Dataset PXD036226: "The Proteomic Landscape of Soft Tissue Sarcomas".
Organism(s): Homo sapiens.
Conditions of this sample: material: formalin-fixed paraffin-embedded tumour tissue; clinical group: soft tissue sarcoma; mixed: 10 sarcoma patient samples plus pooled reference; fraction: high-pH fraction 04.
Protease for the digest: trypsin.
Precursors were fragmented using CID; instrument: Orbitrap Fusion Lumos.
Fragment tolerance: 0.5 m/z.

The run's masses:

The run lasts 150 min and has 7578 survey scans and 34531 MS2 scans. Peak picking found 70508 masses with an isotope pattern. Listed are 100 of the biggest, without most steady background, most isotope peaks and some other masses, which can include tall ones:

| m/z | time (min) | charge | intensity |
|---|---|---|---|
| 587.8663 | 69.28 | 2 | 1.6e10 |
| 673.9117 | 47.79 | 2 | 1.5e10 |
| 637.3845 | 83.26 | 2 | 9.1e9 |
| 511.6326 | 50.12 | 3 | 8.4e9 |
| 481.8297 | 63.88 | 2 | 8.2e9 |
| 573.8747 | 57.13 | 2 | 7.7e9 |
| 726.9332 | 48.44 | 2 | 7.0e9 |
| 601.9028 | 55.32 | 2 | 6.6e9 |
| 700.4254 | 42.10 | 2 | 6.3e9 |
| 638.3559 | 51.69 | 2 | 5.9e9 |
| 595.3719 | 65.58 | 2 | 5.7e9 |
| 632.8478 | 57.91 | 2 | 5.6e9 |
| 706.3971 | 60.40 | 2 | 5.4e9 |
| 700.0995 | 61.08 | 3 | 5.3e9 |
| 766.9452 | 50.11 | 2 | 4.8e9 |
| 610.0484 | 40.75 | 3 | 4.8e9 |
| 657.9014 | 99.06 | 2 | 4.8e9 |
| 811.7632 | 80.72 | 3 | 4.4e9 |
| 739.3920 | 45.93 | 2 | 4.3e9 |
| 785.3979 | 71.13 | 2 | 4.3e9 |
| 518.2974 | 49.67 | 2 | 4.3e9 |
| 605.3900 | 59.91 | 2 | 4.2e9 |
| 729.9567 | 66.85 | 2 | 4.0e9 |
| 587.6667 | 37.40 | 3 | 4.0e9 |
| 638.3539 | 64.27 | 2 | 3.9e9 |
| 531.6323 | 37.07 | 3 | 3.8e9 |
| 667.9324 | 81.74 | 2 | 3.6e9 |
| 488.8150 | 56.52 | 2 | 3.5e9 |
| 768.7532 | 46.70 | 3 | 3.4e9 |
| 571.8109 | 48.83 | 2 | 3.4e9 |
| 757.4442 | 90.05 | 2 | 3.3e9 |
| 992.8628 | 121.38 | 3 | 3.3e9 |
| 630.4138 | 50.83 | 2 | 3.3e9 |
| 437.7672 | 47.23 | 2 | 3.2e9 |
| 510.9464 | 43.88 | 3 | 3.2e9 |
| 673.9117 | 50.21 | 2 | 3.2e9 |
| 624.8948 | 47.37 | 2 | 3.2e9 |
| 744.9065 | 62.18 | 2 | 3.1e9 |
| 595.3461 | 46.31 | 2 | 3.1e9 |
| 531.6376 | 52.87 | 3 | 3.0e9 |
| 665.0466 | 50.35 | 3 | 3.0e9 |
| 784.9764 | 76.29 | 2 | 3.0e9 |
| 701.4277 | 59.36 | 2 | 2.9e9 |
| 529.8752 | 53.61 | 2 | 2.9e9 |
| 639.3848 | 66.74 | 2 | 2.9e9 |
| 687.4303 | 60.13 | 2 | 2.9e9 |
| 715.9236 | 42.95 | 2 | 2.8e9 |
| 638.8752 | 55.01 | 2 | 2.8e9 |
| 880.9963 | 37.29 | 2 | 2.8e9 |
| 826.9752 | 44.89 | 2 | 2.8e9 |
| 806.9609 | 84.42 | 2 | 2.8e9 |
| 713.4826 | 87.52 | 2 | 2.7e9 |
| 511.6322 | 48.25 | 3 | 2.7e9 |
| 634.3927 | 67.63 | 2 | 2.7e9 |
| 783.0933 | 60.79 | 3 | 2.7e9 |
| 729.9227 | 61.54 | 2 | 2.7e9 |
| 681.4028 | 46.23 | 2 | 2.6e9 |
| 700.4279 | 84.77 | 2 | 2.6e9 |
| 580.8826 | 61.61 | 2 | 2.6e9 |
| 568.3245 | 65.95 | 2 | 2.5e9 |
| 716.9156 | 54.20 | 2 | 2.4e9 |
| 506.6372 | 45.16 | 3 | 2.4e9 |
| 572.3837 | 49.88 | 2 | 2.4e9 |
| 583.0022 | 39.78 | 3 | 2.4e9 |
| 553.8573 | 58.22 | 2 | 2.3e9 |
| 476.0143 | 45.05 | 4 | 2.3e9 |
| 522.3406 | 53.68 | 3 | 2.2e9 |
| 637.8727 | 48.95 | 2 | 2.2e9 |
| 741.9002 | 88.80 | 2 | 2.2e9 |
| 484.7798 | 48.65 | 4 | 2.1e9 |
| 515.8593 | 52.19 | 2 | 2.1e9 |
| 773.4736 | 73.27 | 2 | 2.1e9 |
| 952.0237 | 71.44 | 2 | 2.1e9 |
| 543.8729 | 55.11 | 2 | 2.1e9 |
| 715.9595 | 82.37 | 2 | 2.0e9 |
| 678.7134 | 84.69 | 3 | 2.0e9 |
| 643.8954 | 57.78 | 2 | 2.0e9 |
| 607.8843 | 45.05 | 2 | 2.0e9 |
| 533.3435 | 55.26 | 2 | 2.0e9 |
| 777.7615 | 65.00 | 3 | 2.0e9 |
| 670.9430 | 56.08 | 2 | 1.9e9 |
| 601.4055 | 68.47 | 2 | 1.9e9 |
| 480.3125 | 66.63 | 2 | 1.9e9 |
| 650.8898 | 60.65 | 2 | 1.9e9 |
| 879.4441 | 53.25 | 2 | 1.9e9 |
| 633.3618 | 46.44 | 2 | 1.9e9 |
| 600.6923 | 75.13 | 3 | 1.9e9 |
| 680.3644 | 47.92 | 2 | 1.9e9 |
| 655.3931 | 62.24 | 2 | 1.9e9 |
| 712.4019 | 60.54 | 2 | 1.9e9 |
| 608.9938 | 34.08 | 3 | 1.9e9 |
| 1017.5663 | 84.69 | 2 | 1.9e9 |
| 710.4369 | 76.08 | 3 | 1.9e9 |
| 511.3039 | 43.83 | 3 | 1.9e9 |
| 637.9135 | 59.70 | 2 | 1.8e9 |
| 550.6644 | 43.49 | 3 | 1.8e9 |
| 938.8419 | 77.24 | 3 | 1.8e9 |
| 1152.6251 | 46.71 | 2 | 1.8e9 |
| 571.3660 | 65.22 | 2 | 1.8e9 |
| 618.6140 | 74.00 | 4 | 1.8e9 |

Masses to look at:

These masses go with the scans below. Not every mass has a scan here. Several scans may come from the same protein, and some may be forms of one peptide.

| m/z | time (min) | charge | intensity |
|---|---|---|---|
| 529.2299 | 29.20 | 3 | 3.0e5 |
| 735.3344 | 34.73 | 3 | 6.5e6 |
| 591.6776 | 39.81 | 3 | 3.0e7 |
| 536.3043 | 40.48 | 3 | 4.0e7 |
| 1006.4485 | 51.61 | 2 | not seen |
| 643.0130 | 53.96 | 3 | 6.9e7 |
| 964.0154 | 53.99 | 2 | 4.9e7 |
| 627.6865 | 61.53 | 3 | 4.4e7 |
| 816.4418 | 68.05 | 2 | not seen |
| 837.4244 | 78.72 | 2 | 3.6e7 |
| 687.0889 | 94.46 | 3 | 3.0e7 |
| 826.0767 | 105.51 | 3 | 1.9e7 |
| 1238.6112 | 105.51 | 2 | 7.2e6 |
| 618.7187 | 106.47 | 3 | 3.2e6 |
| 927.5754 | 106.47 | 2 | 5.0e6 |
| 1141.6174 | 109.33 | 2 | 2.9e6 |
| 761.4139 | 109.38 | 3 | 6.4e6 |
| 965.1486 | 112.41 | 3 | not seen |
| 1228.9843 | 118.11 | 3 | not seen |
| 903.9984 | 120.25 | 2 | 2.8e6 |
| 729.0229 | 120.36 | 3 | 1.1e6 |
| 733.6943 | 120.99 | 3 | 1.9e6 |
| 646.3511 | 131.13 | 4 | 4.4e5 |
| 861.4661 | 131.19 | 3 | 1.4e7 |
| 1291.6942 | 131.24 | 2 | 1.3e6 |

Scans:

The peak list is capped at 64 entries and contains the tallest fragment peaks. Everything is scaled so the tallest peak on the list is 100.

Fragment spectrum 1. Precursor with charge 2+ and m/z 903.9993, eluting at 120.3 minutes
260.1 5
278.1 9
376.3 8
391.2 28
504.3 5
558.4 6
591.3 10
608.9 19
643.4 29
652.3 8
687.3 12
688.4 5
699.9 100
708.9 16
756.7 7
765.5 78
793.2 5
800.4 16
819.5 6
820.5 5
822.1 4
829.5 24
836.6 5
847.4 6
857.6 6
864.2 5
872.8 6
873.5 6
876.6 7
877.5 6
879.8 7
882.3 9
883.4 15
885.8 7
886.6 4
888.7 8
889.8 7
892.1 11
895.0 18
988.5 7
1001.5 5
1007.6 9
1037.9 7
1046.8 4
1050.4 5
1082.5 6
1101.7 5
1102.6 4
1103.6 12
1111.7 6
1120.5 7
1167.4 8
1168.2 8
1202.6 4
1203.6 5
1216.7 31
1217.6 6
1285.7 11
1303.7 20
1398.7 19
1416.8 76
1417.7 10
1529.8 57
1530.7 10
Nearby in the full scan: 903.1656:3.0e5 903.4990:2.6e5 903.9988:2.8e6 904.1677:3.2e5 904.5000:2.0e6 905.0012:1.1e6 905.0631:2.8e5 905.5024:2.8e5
Assignments: y2 +QM (278.1); y3 +L (391.2); y4 +I (504.3); y5 +S (591.3); y7 +DL (819.5); y9 +TS (1007.6); y10 +L (1120.5); b3 +(tmt)-QSL (558.4); b4 +E (687.3); b5 +L (800.4); b7 +TS (988.5); b8 +D (1103.6); b9 +L (1216.7); b10 +S (1303.7); b11 +I (1416.8); b12 +L (1529.8); y2-H2O (260.1); b6-H2O (883.4); b10-H2O (1285.7); b11-H2O (1398.7); a6 (873.5); parent-H2O^2 (895.0); b4+i (688.4); b9+i (1217.6); b11+i (1417.7); b12+i (1530.7)
Proposed sequence: (tmt)-QSLELTSDLSILQM [0.98]

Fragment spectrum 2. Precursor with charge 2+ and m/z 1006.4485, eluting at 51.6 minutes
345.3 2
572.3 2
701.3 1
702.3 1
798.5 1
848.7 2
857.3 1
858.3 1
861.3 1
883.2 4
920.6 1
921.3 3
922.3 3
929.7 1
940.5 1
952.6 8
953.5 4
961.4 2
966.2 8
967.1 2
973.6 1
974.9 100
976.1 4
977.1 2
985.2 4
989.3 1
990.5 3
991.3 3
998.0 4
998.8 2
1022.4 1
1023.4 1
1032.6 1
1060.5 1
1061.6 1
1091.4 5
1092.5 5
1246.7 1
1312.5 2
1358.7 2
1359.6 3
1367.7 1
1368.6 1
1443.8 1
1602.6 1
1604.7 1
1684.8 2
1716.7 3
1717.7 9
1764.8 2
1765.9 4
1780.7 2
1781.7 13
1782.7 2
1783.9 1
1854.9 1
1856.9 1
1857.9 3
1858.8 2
Assignments: y8 (921.3); b6 (990.5); b7 +T (1091.4); b6+i (991.3)
Proposed sequence: (tmt)-DINEC(cam)ETPGIC(cam)M(ox)N(deam)GR [0.55]; else (tmt)-DINEC(cam)ETP(ox)GIC(cam)MN(deam)GR [0.20]
The fragments leave the site open.

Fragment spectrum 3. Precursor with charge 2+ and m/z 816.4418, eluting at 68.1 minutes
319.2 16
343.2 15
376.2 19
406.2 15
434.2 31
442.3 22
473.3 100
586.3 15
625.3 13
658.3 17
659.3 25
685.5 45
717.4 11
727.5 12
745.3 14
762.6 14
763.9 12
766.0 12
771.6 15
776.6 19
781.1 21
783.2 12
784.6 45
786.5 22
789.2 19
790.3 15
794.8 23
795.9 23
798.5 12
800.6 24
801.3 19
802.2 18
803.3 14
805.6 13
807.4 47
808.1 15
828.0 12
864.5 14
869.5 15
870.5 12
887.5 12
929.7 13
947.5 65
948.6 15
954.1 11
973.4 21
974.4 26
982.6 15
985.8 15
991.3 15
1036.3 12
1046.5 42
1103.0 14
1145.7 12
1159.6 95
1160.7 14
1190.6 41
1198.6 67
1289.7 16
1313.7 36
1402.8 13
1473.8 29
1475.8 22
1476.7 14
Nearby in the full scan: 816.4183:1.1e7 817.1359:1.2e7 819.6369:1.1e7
Assignments: y3 +GSR (319.2); y9 (973.4); y11 +PQ (1198.6); b4 (659.3); b6 +PI (869.5); b7 +L (982.6); b10 +SED (1313.7); y7-H2O (745.3); a2 (406.2); b2 or y4 (434.2); parent-H2O^2 (807.4)
Proposed sequence: (tmt)-GFPQPILSEDGSR [0.50]

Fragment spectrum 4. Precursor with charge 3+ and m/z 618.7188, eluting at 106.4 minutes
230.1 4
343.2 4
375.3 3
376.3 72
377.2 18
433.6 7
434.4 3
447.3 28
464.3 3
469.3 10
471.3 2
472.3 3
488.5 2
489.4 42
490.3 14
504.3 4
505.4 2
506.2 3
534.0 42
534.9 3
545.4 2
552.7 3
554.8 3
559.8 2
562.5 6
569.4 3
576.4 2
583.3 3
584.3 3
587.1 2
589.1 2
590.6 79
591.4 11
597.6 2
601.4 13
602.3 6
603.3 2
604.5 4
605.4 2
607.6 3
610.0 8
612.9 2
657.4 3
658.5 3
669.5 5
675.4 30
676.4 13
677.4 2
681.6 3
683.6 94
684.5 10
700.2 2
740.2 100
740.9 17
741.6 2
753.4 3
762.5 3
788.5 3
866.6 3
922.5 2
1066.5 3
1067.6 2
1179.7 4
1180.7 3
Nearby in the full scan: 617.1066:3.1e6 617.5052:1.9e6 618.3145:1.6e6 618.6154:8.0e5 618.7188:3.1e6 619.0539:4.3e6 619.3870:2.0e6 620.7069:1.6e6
Assignments: y1 +K(tmt) (376.3); y2 +L (489.4); y3 +W (675.4); y4 +L (788.5); b1 +(tmt)-I (343.2); b5 (753.4); b6 +L (866.6); b7^2 +A (469.3); b8 +E (1066.5); b8^2 (534.0); b9 +L (1179.7); b9^2 (590.6); b10^2 +W (683.6); b11^2 +L (740.2); y2-H2O (471.3); y2-NH3 (472.3); y3-H2O (657.4); y1+i (377.2); y2+i (490.3); y3+i (676.4); b8+i (1067.6); b9+i (1180.7)
Proposed sequence: (tmt)-IPANQLAELWLK(tmt) [0.99]

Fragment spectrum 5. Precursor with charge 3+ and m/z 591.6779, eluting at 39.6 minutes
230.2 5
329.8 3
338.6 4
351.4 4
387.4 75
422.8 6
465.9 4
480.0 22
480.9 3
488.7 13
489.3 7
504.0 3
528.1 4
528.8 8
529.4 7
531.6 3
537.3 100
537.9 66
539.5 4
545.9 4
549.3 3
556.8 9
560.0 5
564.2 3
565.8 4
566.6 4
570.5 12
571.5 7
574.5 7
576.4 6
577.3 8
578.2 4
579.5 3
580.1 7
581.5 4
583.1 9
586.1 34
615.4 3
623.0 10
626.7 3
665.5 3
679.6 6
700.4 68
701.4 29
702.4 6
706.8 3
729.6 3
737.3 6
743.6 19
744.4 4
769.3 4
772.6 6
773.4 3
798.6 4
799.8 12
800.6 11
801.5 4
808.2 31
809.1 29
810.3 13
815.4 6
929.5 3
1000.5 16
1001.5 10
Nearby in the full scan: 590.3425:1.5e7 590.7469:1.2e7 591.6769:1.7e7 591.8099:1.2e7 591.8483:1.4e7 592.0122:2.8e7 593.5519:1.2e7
Assignments: y4 (529.4); y6 +GN (700.4); y7 +N(deam) (815.4); y8 +N (929.5); y9 +A (1000.5); b3^2 +(tmt)-AK(tmt)D (387.4); b5^2 +AN (480.0); b6^2 +N(deam) (537.3); b7^2 +G (565.8); b8^2 +N (623.0); b9^2 +L (679.6); b10^2 +Q (743.6); b11^2 +L (799.8); b7-H2O^2 (556.8); b6-NH3^2 or b6-H2O^2 (528.8); parent-H2O^3 (586.1); y6+i (701.4); y9+i (1001.5)
Proposed sequence: (tmt)-AK(tmt)DANN(deam)GNLQLR [0.98]

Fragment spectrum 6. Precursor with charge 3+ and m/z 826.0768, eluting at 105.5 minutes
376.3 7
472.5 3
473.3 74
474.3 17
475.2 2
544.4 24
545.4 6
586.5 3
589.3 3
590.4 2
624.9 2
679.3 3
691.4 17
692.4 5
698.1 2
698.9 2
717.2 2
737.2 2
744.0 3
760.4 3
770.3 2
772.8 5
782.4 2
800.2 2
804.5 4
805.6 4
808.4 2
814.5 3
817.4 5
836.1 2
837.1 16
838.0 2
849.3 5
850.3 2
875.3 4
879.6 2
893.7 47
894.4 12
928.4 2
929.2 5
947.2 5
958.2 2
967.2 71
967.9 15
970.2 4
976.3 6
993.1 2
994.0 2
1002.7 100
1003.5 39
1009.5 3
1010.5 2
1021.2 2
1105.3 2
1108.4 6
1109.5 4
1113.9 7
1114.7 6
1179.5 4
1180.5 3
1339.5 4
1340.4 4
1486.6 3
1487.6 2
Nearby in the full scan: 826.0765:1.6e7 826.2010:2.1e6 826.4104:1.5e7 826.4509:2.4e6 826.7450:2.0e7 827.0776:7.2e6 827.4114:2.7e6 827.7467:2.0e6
Assignments: y1 +K(tmt) (376.3); y2 +P (473.3); y3 +A (544.4); y4 +F (691.4); y5 +L (804.5); y12^2 (814.5); b3 +(tmt)-DED (589.3); b5 +PY (849.3); b6 +C(cam) (1009.5); b7 +V (1108.4); b8 +A (1179.5); b9 +C(cam) (1339.5); b10 +F (1486.6); b10^2 (744.0); b12^2 +GE (837.1); b13^2 +L (893.7); b14^2 +F (967.2); b15^2 +A (1002.7); y3+i (545.4); y4+i (692.4); b5+i (850.3); b6+i (1010.5); b7+i (1109.5); b8+i (1180.5); b9+i (1340.4); b10+i (1487.6)
Proposed sequence: (tmt)-DEDPYC(cam)VAC(cam)FGELFAPK(tmt) [0.99]

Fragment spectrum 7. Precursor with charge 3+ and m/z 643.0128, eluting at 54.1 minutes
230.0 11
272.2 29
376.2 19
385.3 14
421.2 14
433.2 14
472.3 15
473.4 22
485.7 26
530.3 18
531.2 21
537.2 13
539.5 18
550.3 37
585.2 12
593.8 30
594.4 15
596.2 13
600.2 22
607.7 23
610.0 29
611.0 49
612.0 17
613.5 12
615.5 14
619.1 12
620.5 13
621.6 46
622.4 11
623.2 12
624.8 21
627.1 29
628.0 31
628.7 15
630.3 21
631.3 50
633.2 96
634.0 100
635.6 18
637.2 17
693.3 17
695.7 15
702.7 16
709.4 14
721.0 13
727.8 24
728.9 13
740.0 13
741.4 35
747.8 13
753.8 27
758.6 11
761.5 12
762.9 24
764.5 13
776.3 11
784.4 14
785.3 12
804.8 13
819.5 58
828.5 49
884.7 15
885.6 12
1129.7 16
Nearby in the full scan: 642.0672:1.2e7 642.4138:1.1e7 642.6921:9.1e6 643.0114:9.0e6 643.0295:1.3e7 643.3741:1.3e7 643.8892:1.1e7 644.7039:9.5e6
Assignments: y2 +PR (272.2); y3 +L (385.3); y4 +S (472.3); y7 +PAT (741.4); y8 +S (828.5); y12^2 (607.7); y17^2 (764.5); b8 (784.4); b9^2 +G (421.2); b10^2 +E (485.7); b11^2 +E (550.3); b12^2 +S (593.8); b13-H2O^2 (633.2); b17-H2O^2 (819.5); parent-H2O^3 (637.2)
Proposed sequence: (tmt)-GLGAGAGAGEESPATSLPR [0.99]

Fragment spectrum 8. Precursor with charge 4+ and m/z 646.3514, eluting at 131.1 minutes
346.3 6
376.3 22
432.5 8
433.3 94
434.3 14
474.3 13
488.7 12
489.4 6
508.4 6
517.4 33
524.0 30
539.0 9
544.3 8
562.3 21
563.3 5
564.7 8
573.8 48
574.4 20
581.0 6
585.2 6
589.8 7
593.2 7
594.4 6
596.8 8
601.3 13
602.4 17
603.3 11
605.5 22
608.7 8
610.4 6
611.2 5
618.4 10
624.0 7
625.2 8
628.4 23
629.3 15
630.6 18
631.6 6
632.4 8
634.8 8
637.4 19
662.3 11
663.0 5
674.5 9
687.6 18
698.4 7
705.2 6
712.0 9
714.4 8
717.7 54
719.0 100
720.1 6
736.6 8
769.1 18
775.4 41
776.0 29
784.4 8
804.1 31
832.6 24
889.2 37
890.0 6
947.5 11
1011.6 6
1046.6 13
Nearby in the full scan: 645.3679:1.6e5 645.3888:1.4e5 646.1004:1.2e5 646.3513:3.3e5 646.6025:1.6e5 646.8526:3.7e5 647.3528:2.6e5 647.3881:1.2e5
Assignments: y1 +K(tmt) (376.3); y2 +G (433.3); y3 +E (562.3); y4^2 +E (346.3); y8^2 (517.4); y9^2 +I (573.8); y10^2 +I (630.6); y11^2 +N (687.6); y12^2 +Y (769.1); b4 (784.4); b5 +Y (947.5); b6 +V (1046.6); b9^2 +YNI (719.0); b10^2 +I (775.4); b11^2 +G (804.1); b12^2 +G (832.6); b13^2 +L (889.2); y3-H2O (544.3); b6^2 or b2 (524.0); y2+i (434.3); y3+i (563.3)
Proposed sequence: (tmt)-FFPYYVYNIIGGLDEEGK(tmt) [0.99]

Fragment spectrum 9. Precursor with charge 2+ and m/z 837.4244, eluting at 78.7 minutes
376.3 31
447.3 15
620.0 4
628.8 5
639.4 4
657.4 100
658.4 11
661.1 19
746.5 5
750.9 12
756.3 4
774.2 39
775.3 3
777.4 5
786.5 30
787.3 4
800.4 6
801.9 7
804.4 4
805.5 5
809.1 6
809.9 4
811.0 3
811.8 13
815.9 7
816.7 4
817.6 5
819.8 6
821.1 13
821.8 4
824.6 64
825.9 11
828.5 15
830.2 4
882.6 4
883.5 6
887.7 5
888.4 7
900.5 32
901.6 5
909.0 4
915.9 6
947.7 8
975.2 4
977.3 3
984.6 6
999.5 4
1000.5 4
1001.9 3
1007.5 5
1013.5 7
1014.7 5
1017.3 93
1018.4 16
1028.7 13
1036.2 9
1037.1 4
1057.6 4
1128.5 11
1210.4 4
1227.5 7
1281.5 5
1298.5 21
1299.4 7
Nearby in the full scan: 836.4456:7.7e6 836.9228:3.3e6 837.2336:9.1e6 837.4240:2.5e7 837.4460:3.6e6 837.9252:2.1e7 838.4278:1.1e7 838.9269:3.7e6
Assignments: y1 +K(tmt) (376.3); y2 +A (447.3); y4 +PL (657.4); y5 +E (786.5); y6 +N (900.5); y7 +L (1013.5); y8 +D (1128.5); y9^2 +Q (628.8); y11^2 +DE (750.9); b5 (661.1); b6 +L (774.2); b7 +N (888.4); b8 +E (1017.3); b10 +PL (1227.5); b11 +A (1298.5); y4-H2O (639.4); y6-H2O (882.6); y6-NH3 (883.5); b6-H2O (756.3); b10-NH3 (1210.4); b11-NH3 (1281.5); parent-H2O^2 (828.5); y4+i (658.4); b6+i (775.3); y5+i (787.3); y6+i (901.6); y7+i (1014.7); b8+i (1018.4); b11+i (1299.4)
Proposed sequence: (ac)-MDEQDLNEPLAK(tmt) [0.99]

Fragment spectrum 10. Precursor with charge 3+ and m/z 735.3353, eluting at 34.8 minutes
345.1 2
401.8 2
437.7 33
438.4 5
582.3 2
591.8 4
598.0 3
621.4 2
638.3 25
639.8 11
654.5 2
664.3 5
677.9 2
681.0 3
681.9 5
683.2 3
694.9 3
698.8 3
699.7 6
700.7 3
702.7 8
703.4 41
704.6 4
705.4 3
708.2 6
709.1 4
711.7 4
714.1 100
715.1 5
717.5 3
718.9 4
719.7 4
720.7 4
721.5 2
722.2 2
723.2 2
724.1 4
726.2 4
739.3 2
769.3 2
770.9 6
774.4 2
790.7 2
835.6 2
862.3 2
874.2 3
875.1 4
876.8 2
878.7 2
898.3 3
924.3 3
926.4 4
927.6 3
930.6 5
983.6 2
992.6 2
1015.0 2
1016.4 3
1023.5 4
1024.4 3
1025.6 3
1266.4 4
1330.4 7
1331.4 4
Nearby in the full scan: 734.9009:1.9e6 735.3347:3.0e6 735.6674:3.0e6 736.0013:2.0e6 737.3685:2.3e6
Assignments: y5 (664.3); y7 +M(ox)D (926.4); y10 +C(cam)ED (1330.4); y13^2 +GK(tmt)N(deam) (930.6); b1 +(tmt)-D (345.1); b4^2 +GK(tmt)N(deam) (437.7); b7^2 +C(cam)ED (639.8); b9^2 +M(ox)D (770.9); y11-H2O^2 (714.1); y10+i (1331.4)
Proposed sequence: (tmt)-DGK(tmt)N(deam)C(cam)EDM(ox)DEC(cam)SIR [0.98]

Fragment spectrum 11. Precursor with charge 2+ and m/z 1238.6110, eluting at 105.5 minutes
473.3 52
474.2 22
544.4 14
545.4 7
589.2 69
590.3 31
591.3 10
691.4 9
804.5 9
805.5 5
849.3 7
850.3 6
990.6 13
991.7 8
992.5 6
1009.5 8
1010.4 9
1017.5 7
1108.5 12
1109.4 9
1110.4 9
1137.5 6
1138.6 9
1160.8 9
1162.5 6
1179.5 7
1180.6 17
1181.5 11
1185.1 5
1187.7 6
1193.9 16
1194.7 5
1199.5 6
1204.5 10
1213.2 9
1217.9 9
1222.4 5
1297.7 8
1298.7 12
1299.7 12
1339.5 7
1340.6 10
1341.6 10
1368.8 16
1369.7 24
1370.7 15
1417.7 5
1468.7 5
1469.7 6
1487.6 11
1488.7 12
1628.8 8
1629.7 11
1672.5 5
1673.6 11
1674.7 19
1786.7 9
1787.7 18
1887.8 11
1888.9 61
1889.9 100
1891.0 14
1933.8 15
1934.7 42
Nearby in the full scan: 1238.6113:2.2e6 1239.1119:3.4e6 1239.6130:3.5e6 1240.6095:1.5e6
The same neutral mass as scan 6, at another charge and at about the same time. Shared peaks include scan 6's b6, b7, b8, b9, y2, y3, y4 and y5.
Assignments: y2 +PK(tmt) (473.3); y3 +A (544.4); y4 +F (691.4); y5 +L (804.5); y7 +GE (990.6); y8 +F (1137.5); y9 +C(cam) (1297.7); y10 +A (1368.8); y14 (1887.8); b2 +(tmt)-DE (474.2); b3 +D (589.2); b5 +PY (849.3); b6 +C(cam) (1009.5); b7 +V (1108.5); b8 +A (1179.5); b9 +C(cam) (1339.5); b8-NH3 (1162.5); b10-H2O (1468.7); b3+i (590.3); y5+i (805.5); y7+i (991.7); b7+i (1109.4)
Proposed sequence: (tmt)-DEDPYC(cam)VAC(cam)FGELFAPK(tmt) [0.99]

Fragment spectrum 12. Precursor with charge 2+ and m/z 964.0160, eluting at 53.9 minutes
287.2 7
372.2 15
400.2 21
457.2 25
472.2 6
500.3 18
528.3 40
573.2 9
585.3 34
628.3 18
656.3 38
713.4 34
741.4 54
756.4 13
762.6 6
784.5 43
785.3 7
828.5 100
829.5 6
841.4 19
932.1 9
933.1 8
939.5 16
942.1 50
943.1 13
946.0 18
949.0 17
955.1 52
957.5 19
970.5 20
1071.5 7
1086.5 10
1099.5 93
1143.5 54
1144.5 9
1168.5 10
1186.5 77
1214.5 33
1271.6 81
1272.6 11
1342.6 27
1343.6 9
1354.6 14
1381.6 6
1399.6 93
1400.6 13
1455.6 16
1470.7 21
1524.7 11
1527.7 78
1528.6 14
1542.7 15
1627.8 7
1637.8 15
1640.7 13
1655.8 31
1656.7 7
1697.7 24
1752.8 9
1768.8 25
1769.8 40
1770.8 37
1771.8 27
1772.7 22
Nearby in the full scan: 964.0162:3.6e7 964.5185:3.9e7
The same neutral mass as scan 7, in a different charge state and at about the same time. Shared peaks include that scan's b8, y4, y7 and y8.
Assignments: y4 (472.2); y5 +T (573.2); y7 +PA (741.4); y8 +S (828.5); y9 +E (957.5); y10 +E (1086.5); y11 +G (1143.5); y12 +A (1214.5); y13 +G (1271.6); y14 +A (1342.6); y15 +G (1399.6); y16 +A (1470.7); y17 +G (1527.7); y18 +L (1640.7); b1 +(tmt)-G (287.2); b2 +L (400.2); b3 +G (457.2); b4 +A (528.3); b5 +G (585.3); b6 +A (656.3); b7 +G (713.4); b8 +A (784.5); b9 +G (841.4); b10 +E (970.5); b11 +E (1099.5); b12 +S (1186.5); b14 +PA (1354.6); b15 +T (1455.6); b16 +S (1542.7); b17 +L (1655.8); b18 +P (1752.8); y9-H2O (939.5); y15-H2O (1381.6); b12-H2O (1168.5); b16-H2O (1524.7); b17-H2O (1637.8); a2 (372.2); a4 (500.3); a6 (628.3); a8 (756.4); a11 (1071.5); a17 (1627.8); parent-H2O^2 (955.1); b8+i (785.3); y8+i (829.5); y11+i (1144.5); y13+i (1272.6); y14+i (1343.6); y15+i (1400.6); y17+i (1528.6); b17+i (1656.7)
Proposed sequence: (tmt)-GLGAGAGAGEESPATSLPR [0.99]

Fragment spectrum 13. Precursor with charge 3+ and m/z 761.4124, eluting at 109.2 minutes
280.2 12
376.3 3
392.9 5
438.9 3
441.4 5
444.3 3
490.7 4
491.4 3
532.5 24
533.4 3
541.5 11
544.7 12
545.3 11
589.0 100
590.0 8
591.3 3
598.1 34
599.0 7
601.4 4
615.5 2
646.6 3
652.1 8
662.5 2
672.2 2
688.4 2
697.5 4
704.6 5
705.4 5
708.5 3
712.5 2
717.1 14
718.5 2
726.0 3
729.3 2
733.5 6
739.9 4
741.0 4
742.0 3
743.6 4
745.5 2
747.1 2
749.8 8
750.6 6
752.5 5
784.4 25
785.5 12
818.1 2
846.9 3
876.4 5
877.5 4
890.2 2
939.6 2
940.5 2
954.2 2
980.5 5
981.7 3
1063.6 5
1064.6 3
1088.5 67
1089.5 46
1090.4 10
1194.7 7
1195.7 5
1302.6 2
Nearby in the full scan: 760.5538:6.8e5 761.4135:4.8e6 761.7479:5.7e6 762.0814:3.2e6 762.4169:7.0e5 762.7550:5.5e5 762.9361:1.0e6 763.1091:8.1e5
Assignments: y5 (591.3); y8 +PGM (876.4); y10 +PD (1088.5); y10^2 (544.7); y11^2 +L (601.4); y12 +T (1302.6); b2 +(tmt)-TL (444.3); b5 +PGW (784.4); b7 +PV (980.5); b9 +TL (1194.7); b9^2 (598.1); b12^2 +PDP (752.5); y6-NH3 (705.4); b8-H2O (1063.6); b9-H2O^2 (589.0); b8^2 or b3 (541.5); b5+i (785.5); y8+i (877.5); b7+i (981.7); b8-H2O+i (1064.6); y10+i (1089.5); b9+i (1195.7)
Proposed sequence: (tmt)-TLPGWPVTLPDPGMSLTDR [0.99]

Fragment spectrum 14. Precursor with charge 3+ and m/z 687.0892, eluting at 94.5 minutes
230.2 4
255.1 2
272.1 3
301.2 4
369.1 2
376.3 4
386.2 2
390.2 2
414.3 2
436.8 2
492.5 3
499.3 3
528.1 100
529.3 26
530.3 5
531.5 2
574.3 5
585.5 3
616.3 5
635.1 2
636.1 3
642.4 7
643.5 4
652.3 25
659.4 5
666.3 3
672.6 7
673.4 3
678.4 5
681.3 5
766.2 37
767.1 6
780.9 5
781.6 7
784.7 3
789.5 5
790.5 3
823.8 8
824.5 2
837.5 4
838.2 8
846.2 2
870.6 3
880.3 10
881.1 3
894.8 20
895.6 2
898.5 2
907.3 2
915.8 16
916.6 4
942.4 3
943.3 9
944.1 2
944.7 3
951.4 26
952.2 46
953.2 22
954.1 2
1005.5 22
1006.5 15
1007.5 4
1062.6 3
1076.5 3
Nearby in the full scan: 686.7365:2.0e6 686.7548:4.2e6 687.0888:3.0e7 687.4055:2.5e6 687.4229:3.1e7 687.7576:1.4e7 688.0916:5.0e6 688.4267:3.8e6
Assignments: -
Proposed sequence: none found

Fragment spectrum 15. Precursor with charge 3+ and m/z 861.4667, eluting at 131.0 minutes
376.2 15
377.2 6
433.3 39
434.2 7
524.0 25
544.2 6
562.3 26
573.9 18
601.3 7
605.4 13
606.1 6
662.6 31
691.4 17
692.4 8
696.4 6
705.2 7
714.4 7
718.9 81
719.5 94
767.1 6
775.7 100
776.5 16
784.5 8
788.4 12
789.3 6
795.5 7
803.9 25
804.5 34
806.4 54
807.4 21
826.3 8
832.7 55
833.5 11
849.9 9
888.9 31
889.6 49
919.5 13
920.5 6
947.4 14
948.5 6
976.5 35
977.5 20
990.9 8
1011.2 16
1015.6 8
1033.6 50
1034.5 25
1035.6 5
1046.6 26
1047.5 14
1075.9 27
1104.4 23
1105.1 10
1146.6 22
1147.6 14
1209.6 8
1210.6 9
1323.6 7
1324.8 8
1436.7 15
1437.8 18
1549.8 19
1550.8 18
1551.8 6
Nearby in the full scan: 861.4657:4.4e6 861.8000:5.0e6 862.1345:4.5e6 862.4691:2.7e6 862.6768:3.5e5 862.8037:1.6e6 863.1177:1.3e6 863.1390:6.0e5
The same neutral mass as scan 8, in a different charge state and at about the same time. The peaks in common include scan 8's b10^2, b11^2, b12^2, b13^2, y1, y2, y3 and y9^2.
Assignments: y1 +K(tmt) (376.2); y2 +G (433.3); y3 +E (562.3); y4 +E (691.4); y5 +D (806.4); y6 +L (919.5); y7 +G (976.5); y8 +G (1033.6); y9 +I (1146.6); y9^2 (573.9); b1 +(tmt)-F (377.2); b4 +FPY (784.5); b5 +Y (947.4); b6 +V (1046.6); b6^2 (524.0); b7 +Y (1209.6); b7^2 (605.4); b8 +N (1323.6); b8^2 (662.6); b9 +I (1436.7); b9^2 (718.9); b10 +I (1549.8); b10^2 (775.7); b11^2 +G (803.9); b12^2 +G (832.7); b13^2 +L (888.9); b15^2 +DE (1011.2); b16^2 +E (1075.9); b17^2 +G (1104.4); y3-H2O (544.2); y5-H2O (788.4); y8-H2O (1015.6); y2+i (434.2); y4+i (692.4); y5-H2O+i (789.3); y5+i (807.4); y6+i (920.5); b5+i (948.5); y7+i (977.5); y8+i (1034.5); b6+i (1047.5); y9+i (1147.6); b10+i (1550.8)
Proposed sequence: (tmt)-FFPYYVYNIIGGLDEEGK(tmt) [0.99]

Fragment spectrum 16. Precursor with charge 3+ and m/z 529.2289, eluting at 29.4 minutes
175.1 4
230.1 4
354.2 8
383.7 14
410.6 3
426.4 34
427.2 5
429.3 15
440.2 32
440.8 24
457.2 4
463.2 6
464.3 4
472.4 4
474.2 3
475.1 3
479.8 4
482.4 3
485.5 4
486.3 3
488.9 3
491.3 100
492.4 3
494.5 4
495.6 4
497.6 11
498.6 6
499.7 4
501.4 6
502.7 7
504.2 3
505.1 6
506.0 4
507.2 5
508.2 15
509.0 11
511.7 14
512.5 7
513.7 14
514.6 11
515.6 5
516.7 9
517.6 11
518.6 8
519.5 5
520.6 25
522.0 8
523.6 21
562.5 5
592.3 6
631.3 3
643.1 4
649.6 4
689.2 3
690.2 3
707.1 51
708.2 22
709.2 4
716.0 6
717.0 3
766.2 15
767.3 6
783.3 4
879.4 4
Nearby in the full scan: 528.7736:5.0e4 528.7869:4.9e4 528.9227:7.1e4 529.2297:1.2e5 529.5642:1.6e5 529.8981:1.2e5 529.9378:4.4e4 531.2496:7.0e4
Assignments: y1 +R (175.1); y3 +C(cam)Q (463.2); y4 +E (592.3); y5 +D (707.1); y5^2 (354.2); b2 +(tmt)-NC(cam) (504.2); b4 +M(ox)D (766.2); b4^2 (383.7); b5 +I (879.4); b5^2 (440.2); b6^2 +D (497.6); parent-H2O^3 (523.6); y5+i (708.2); b4+i (767.3)
Proposed sequence: (tmt)-NC(cam)M(ox)DIDEC(cam)QR [0.99]

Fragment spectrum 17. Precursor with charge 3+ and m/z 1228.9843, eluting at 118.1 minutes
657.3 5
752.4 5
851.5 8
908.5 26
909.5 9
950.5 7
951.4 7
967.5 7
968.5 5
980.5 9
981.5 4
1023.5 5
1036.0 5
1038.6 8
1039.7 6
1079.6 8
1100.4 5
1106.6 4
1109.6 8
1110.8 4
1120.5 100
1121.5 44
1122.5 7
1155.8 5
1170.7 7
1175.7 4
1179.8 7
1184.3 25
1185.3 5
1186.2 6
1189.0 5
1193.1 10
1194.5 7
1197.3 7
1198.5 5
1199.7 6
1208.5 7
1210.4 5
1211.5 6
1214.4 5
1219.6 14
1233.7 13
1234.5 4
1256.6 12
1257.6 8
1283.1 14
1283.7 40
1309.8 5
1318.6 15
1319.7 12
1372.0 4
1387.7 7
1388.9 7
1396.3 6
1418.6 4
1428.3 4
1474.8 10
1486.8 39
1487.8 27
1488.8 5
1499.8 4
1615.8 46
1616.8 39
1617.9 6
Assignments: y8 (908.5); y9 +D (1023.5); y10 +P (1120.5); y11 +V (1219.6); y12 +V (1318.6); y14 +GV (1474.8); b4 (657.3); b7 +PNV (967.5); b8 +A (1038.6); b9 +A (1109.6); b10 +F (1256.6); b11 +M (1387.7); b12 +V (1486.8); b13 +E (1615.8); b21^2 (1184.3); b22^2 +V (1233.7); b23^2 +V (1283.1); b6-NH3 (851.5); b7-NH3 (950.5); y8+i (909.5); b8+i (1039.7); b9+i (1110.8); y10+i (1121.5); b10+i (1257.6); y12+i (1319.7); b11+i (1388.9); b12+i (1487.8); b13+i (1616.8)
Proposed sequence: (tmt)-ALQDPNVAAFMVEPIQGEAGVVVPDPGYLM(ox)GVR [0.90]

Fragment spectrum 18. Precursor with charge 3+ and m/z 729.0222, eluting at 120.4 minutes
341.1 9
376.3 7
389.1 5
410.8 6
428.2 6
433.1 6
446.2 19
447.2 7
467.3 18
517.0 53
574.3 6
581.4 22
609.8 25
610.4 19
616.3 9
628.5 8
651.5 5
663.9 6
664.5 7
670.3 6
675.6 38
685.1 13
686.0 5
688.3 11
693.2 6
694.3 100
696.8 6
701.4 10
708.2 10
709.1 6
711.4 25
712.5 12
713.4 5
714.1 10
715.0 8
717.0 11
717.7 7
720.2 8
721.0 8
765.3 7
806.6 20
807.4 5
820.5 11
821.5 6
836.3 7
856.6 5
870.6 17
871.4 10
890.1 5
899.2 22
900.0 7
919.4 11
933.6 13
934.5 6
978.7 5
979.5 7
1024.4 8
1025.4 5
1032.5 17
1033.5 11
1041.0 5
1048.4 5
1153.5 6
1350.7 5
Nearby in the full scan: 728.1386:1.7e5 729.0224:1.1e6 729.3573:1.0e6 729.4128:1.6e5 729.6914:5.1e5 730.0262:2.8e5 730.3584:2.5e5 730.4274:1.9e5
Assignments: y4 (389.1); y5 +G (446.2); y6 +Q (574.3); y8 +DF (836.3); y10 +GM (1024.4); y11 +E (1153.5); b5 (820.5); b6 +L (933.6); b6^2 (467.3); b7 +V (1032.5); b7^2 (517.0); b8^2 +E (581.4); b9^2 +G (609.8); b10^2 +M (675.6); b12^2 +DF (806.6); b13^2 +Q (870.6); b14^2 +G (899.2); y5-H2O (428.2); b4-NH3 (688.3); b14-H2O^2 (890.1); y5+i (447.2); b5+i (821.5); b6+i (934.5); y10+i (1025.4); b7+i (1033.5)
Proposed sequence: (tmt)-AYLQDLVEGMDFQGPGES [0.90]

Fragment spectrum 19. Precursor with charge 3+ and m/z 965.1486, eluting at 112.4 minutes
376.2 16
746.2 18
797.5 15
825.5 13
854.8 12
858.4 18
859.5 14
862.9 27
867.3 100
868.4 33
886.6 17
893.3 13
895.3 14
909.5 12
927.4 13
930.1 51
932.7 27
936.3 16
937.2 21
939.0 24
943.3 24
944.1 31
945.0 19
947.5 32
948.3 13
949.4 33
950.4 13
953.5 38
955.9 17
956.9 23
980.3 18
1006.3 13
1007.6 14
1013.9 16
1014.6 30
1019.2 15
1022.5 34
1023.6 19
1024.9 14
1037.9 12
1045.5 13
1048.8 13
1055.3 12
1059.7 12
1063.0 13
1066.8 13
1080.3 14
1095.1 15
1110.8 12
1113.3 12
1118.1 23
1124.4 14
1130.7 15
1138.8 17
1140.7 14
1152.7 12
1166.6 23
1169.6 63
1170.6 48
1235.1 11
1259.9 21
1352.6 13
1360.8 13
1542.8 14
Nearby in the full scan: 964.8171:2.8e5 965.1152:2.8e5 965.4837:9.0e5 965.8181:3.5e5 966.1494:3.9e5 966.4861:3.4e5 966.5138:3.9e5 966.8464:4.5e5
Assignments: y6 (867.3); y7 +L (980.3); y9 +GE (1166.6); y14^2 (862.9); y15^2 +F (936.3); y17^2 +FL (1066.8); b6 (909.5); b7 +L (1022.5); b8 +F (1169.6); b11 +PLY (1542.8); b17^2 (1063.0); y6+i (868.4); b7+i (1023.6); b8+i (1170.6)
Proposed sequence: (tmt)-YGNTPFLFPLYGQGELPQC(cam)FC(cam)R [0.90]

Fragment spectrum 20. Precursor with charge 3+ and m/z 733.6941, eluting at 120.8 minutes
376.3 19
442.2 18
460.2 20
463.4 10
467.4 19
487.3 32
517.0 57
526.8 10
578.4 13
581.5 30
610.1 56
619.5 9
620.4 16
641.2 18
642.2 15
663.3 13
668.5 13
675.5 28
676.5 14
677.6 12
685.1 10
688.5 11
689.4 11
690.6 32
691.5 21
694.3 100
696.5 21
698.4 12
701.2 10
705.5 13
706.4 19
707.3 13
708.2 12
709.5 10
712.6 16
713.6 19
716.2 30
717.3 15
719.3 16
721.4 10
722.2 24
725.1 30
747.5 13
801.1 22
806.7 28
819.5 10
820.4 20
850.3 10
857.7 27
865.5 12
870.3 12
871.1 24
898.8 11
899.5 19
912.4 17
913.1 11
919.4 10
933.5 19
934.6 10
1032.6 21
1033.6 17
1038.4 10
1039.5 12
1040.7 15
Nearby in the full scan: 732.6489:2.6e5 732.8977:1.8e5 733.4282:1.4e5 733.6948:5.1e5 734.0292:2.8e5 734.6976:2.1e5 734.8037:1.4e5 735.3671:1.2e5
Assignments: y5 (460.2); y8 +DFQ (850.3); y10 +GM (1038.4); b4 (705.5); b5 +D (820.4); b6 +L (933.5); b7 +V (1032.6); b7^2 (517.0); b9^2 +EG (610.1); b10^2 +M (675.5); b12^2 +DF (806.7); b6+i (934.6); b7+i (1033.6)
Proposed sequence: (tmt)-AYLQDLVEGMDFQGPGE(me)S [0.35]

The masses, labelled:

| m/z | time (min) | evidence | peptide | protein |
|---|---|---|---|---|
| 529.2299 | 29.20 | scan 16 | (tmt)-NC(cam)M(ox)DIDEC(cam)QR | FBN1 |
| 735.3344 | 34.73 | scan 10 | (tmt)-DGK(tmt)N(deam)C(cam)EDM(ox)DEC(cam)SIR | FBN1 |
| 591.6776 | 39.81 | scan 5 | (tmt)-AK(tmt)DANN(deam)GNLQLR | SSB |
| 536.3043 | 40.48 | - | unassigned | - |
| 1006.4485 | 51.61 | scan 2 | (tmt)-DINEC(cam)ETPGIC(cam)M(ox)N(deam)GR (uncertain) | FBN1, if the peptide is right |
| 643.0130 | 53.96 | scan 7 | (tmt)-GLGAGAGAGEESPATSLPR | PGRMC2 |
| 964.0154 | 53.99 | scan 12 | (tmt)-GLGAGAGAGEESPATSLPR | PGRMC2 |
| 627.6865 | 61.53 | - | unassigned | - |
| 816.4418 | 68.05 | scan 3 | (tmt)-GFPQPILSEDGSR (uncertain) | MYOF, if the peptide is right |
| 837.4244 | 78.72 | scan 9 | (ac)-MDEQDLNEPLAK(tmt) | SLMAP |
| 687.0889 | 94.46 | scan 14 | unassigned | - |
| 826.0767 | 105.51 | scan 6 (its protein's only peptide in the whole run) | (tmt)-DEDPYC(cam)VAC(cam)FGELFAPK(tmt) | FHL3 (rests on one peptide) |
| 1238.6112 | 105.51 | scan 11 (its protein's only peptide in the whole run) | (tmt)-DEDPYC(cam)VAC(cam)FGELFAPK(tmt) | FHL3 (rests on one peptide) |
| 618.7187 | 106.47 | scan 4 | (tmt)-IPANQLAELWLK(tmt) | MYOF |
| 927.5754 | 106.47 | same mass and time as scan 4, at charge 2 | (tmt)-IPANQLAELWLK(tmt) | MYOF |
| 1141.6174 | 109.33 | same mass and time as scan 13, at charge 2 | (tmt)-TLPGWPVTLPDPGMSLTDR | IRF3 |
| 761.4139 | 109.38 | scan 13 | (tmt)-TLPGWPVTLPDPGMSLTDR | IRF3 |
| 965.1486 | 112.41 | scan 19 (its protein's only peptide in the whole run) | (tmt)-YGNTPFLFPLYGQGELPQC(cam)FC(cam)R | CHM (rests on one peptide) |
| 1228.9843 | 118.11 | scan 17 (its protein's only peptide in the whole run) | (tmt)-ALQDPNVAAFMVEPIQGEAGVVVPDPGYLM(ox)GVR | OAT (rests on one peptide) |
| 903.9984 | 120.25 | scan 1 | (tmt)-QSLELTSDLSILQM | SLMAP |
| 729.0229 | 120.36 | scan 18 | (tmt)-AYLQDLVEGMDFQGPGES | IRF3 |
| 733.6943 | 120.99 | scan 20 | (tmt)-AYLQDLVEGMDFQGPGE(me)S (only a guess) | IRF3, if the peptide is right |
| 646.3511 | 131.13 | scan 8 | (tmt)-FFPYYVYNIIGGLDEEGK(tmt) | PSMB1 |
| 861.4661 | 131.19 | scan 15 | (tmt)-FFPYYVYNIIGGLDEEGK(tmt) | PSMB1 |
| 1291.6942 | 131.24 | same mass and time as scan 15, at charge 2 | (tmt)-FFPYYVYNIIGGLDEEGK(tmt) | PSMB1 |

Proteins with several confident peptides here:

- Scans 1 and 9: 2 peptides of Sarcolemmal membrane-associated protein (SLMAP, Q14BN4). These scans cover residues 467-478 and 700-713 of its 828 residues.
- Scans 10 and 16: 2 peptides of Fibrillin-1 (FBN1, P35555). These scans cover residues 566-579 and 1110-1119 of its 2871 residues. Scan 2 may belong here too.
- Scans 13 and 18: 2 peptides of Interferon regulatory factor 3 (IRF3, Q14653). These scans cover residues 237-255 and 410-427 of its 427 residues. Scan 20 may belong here too.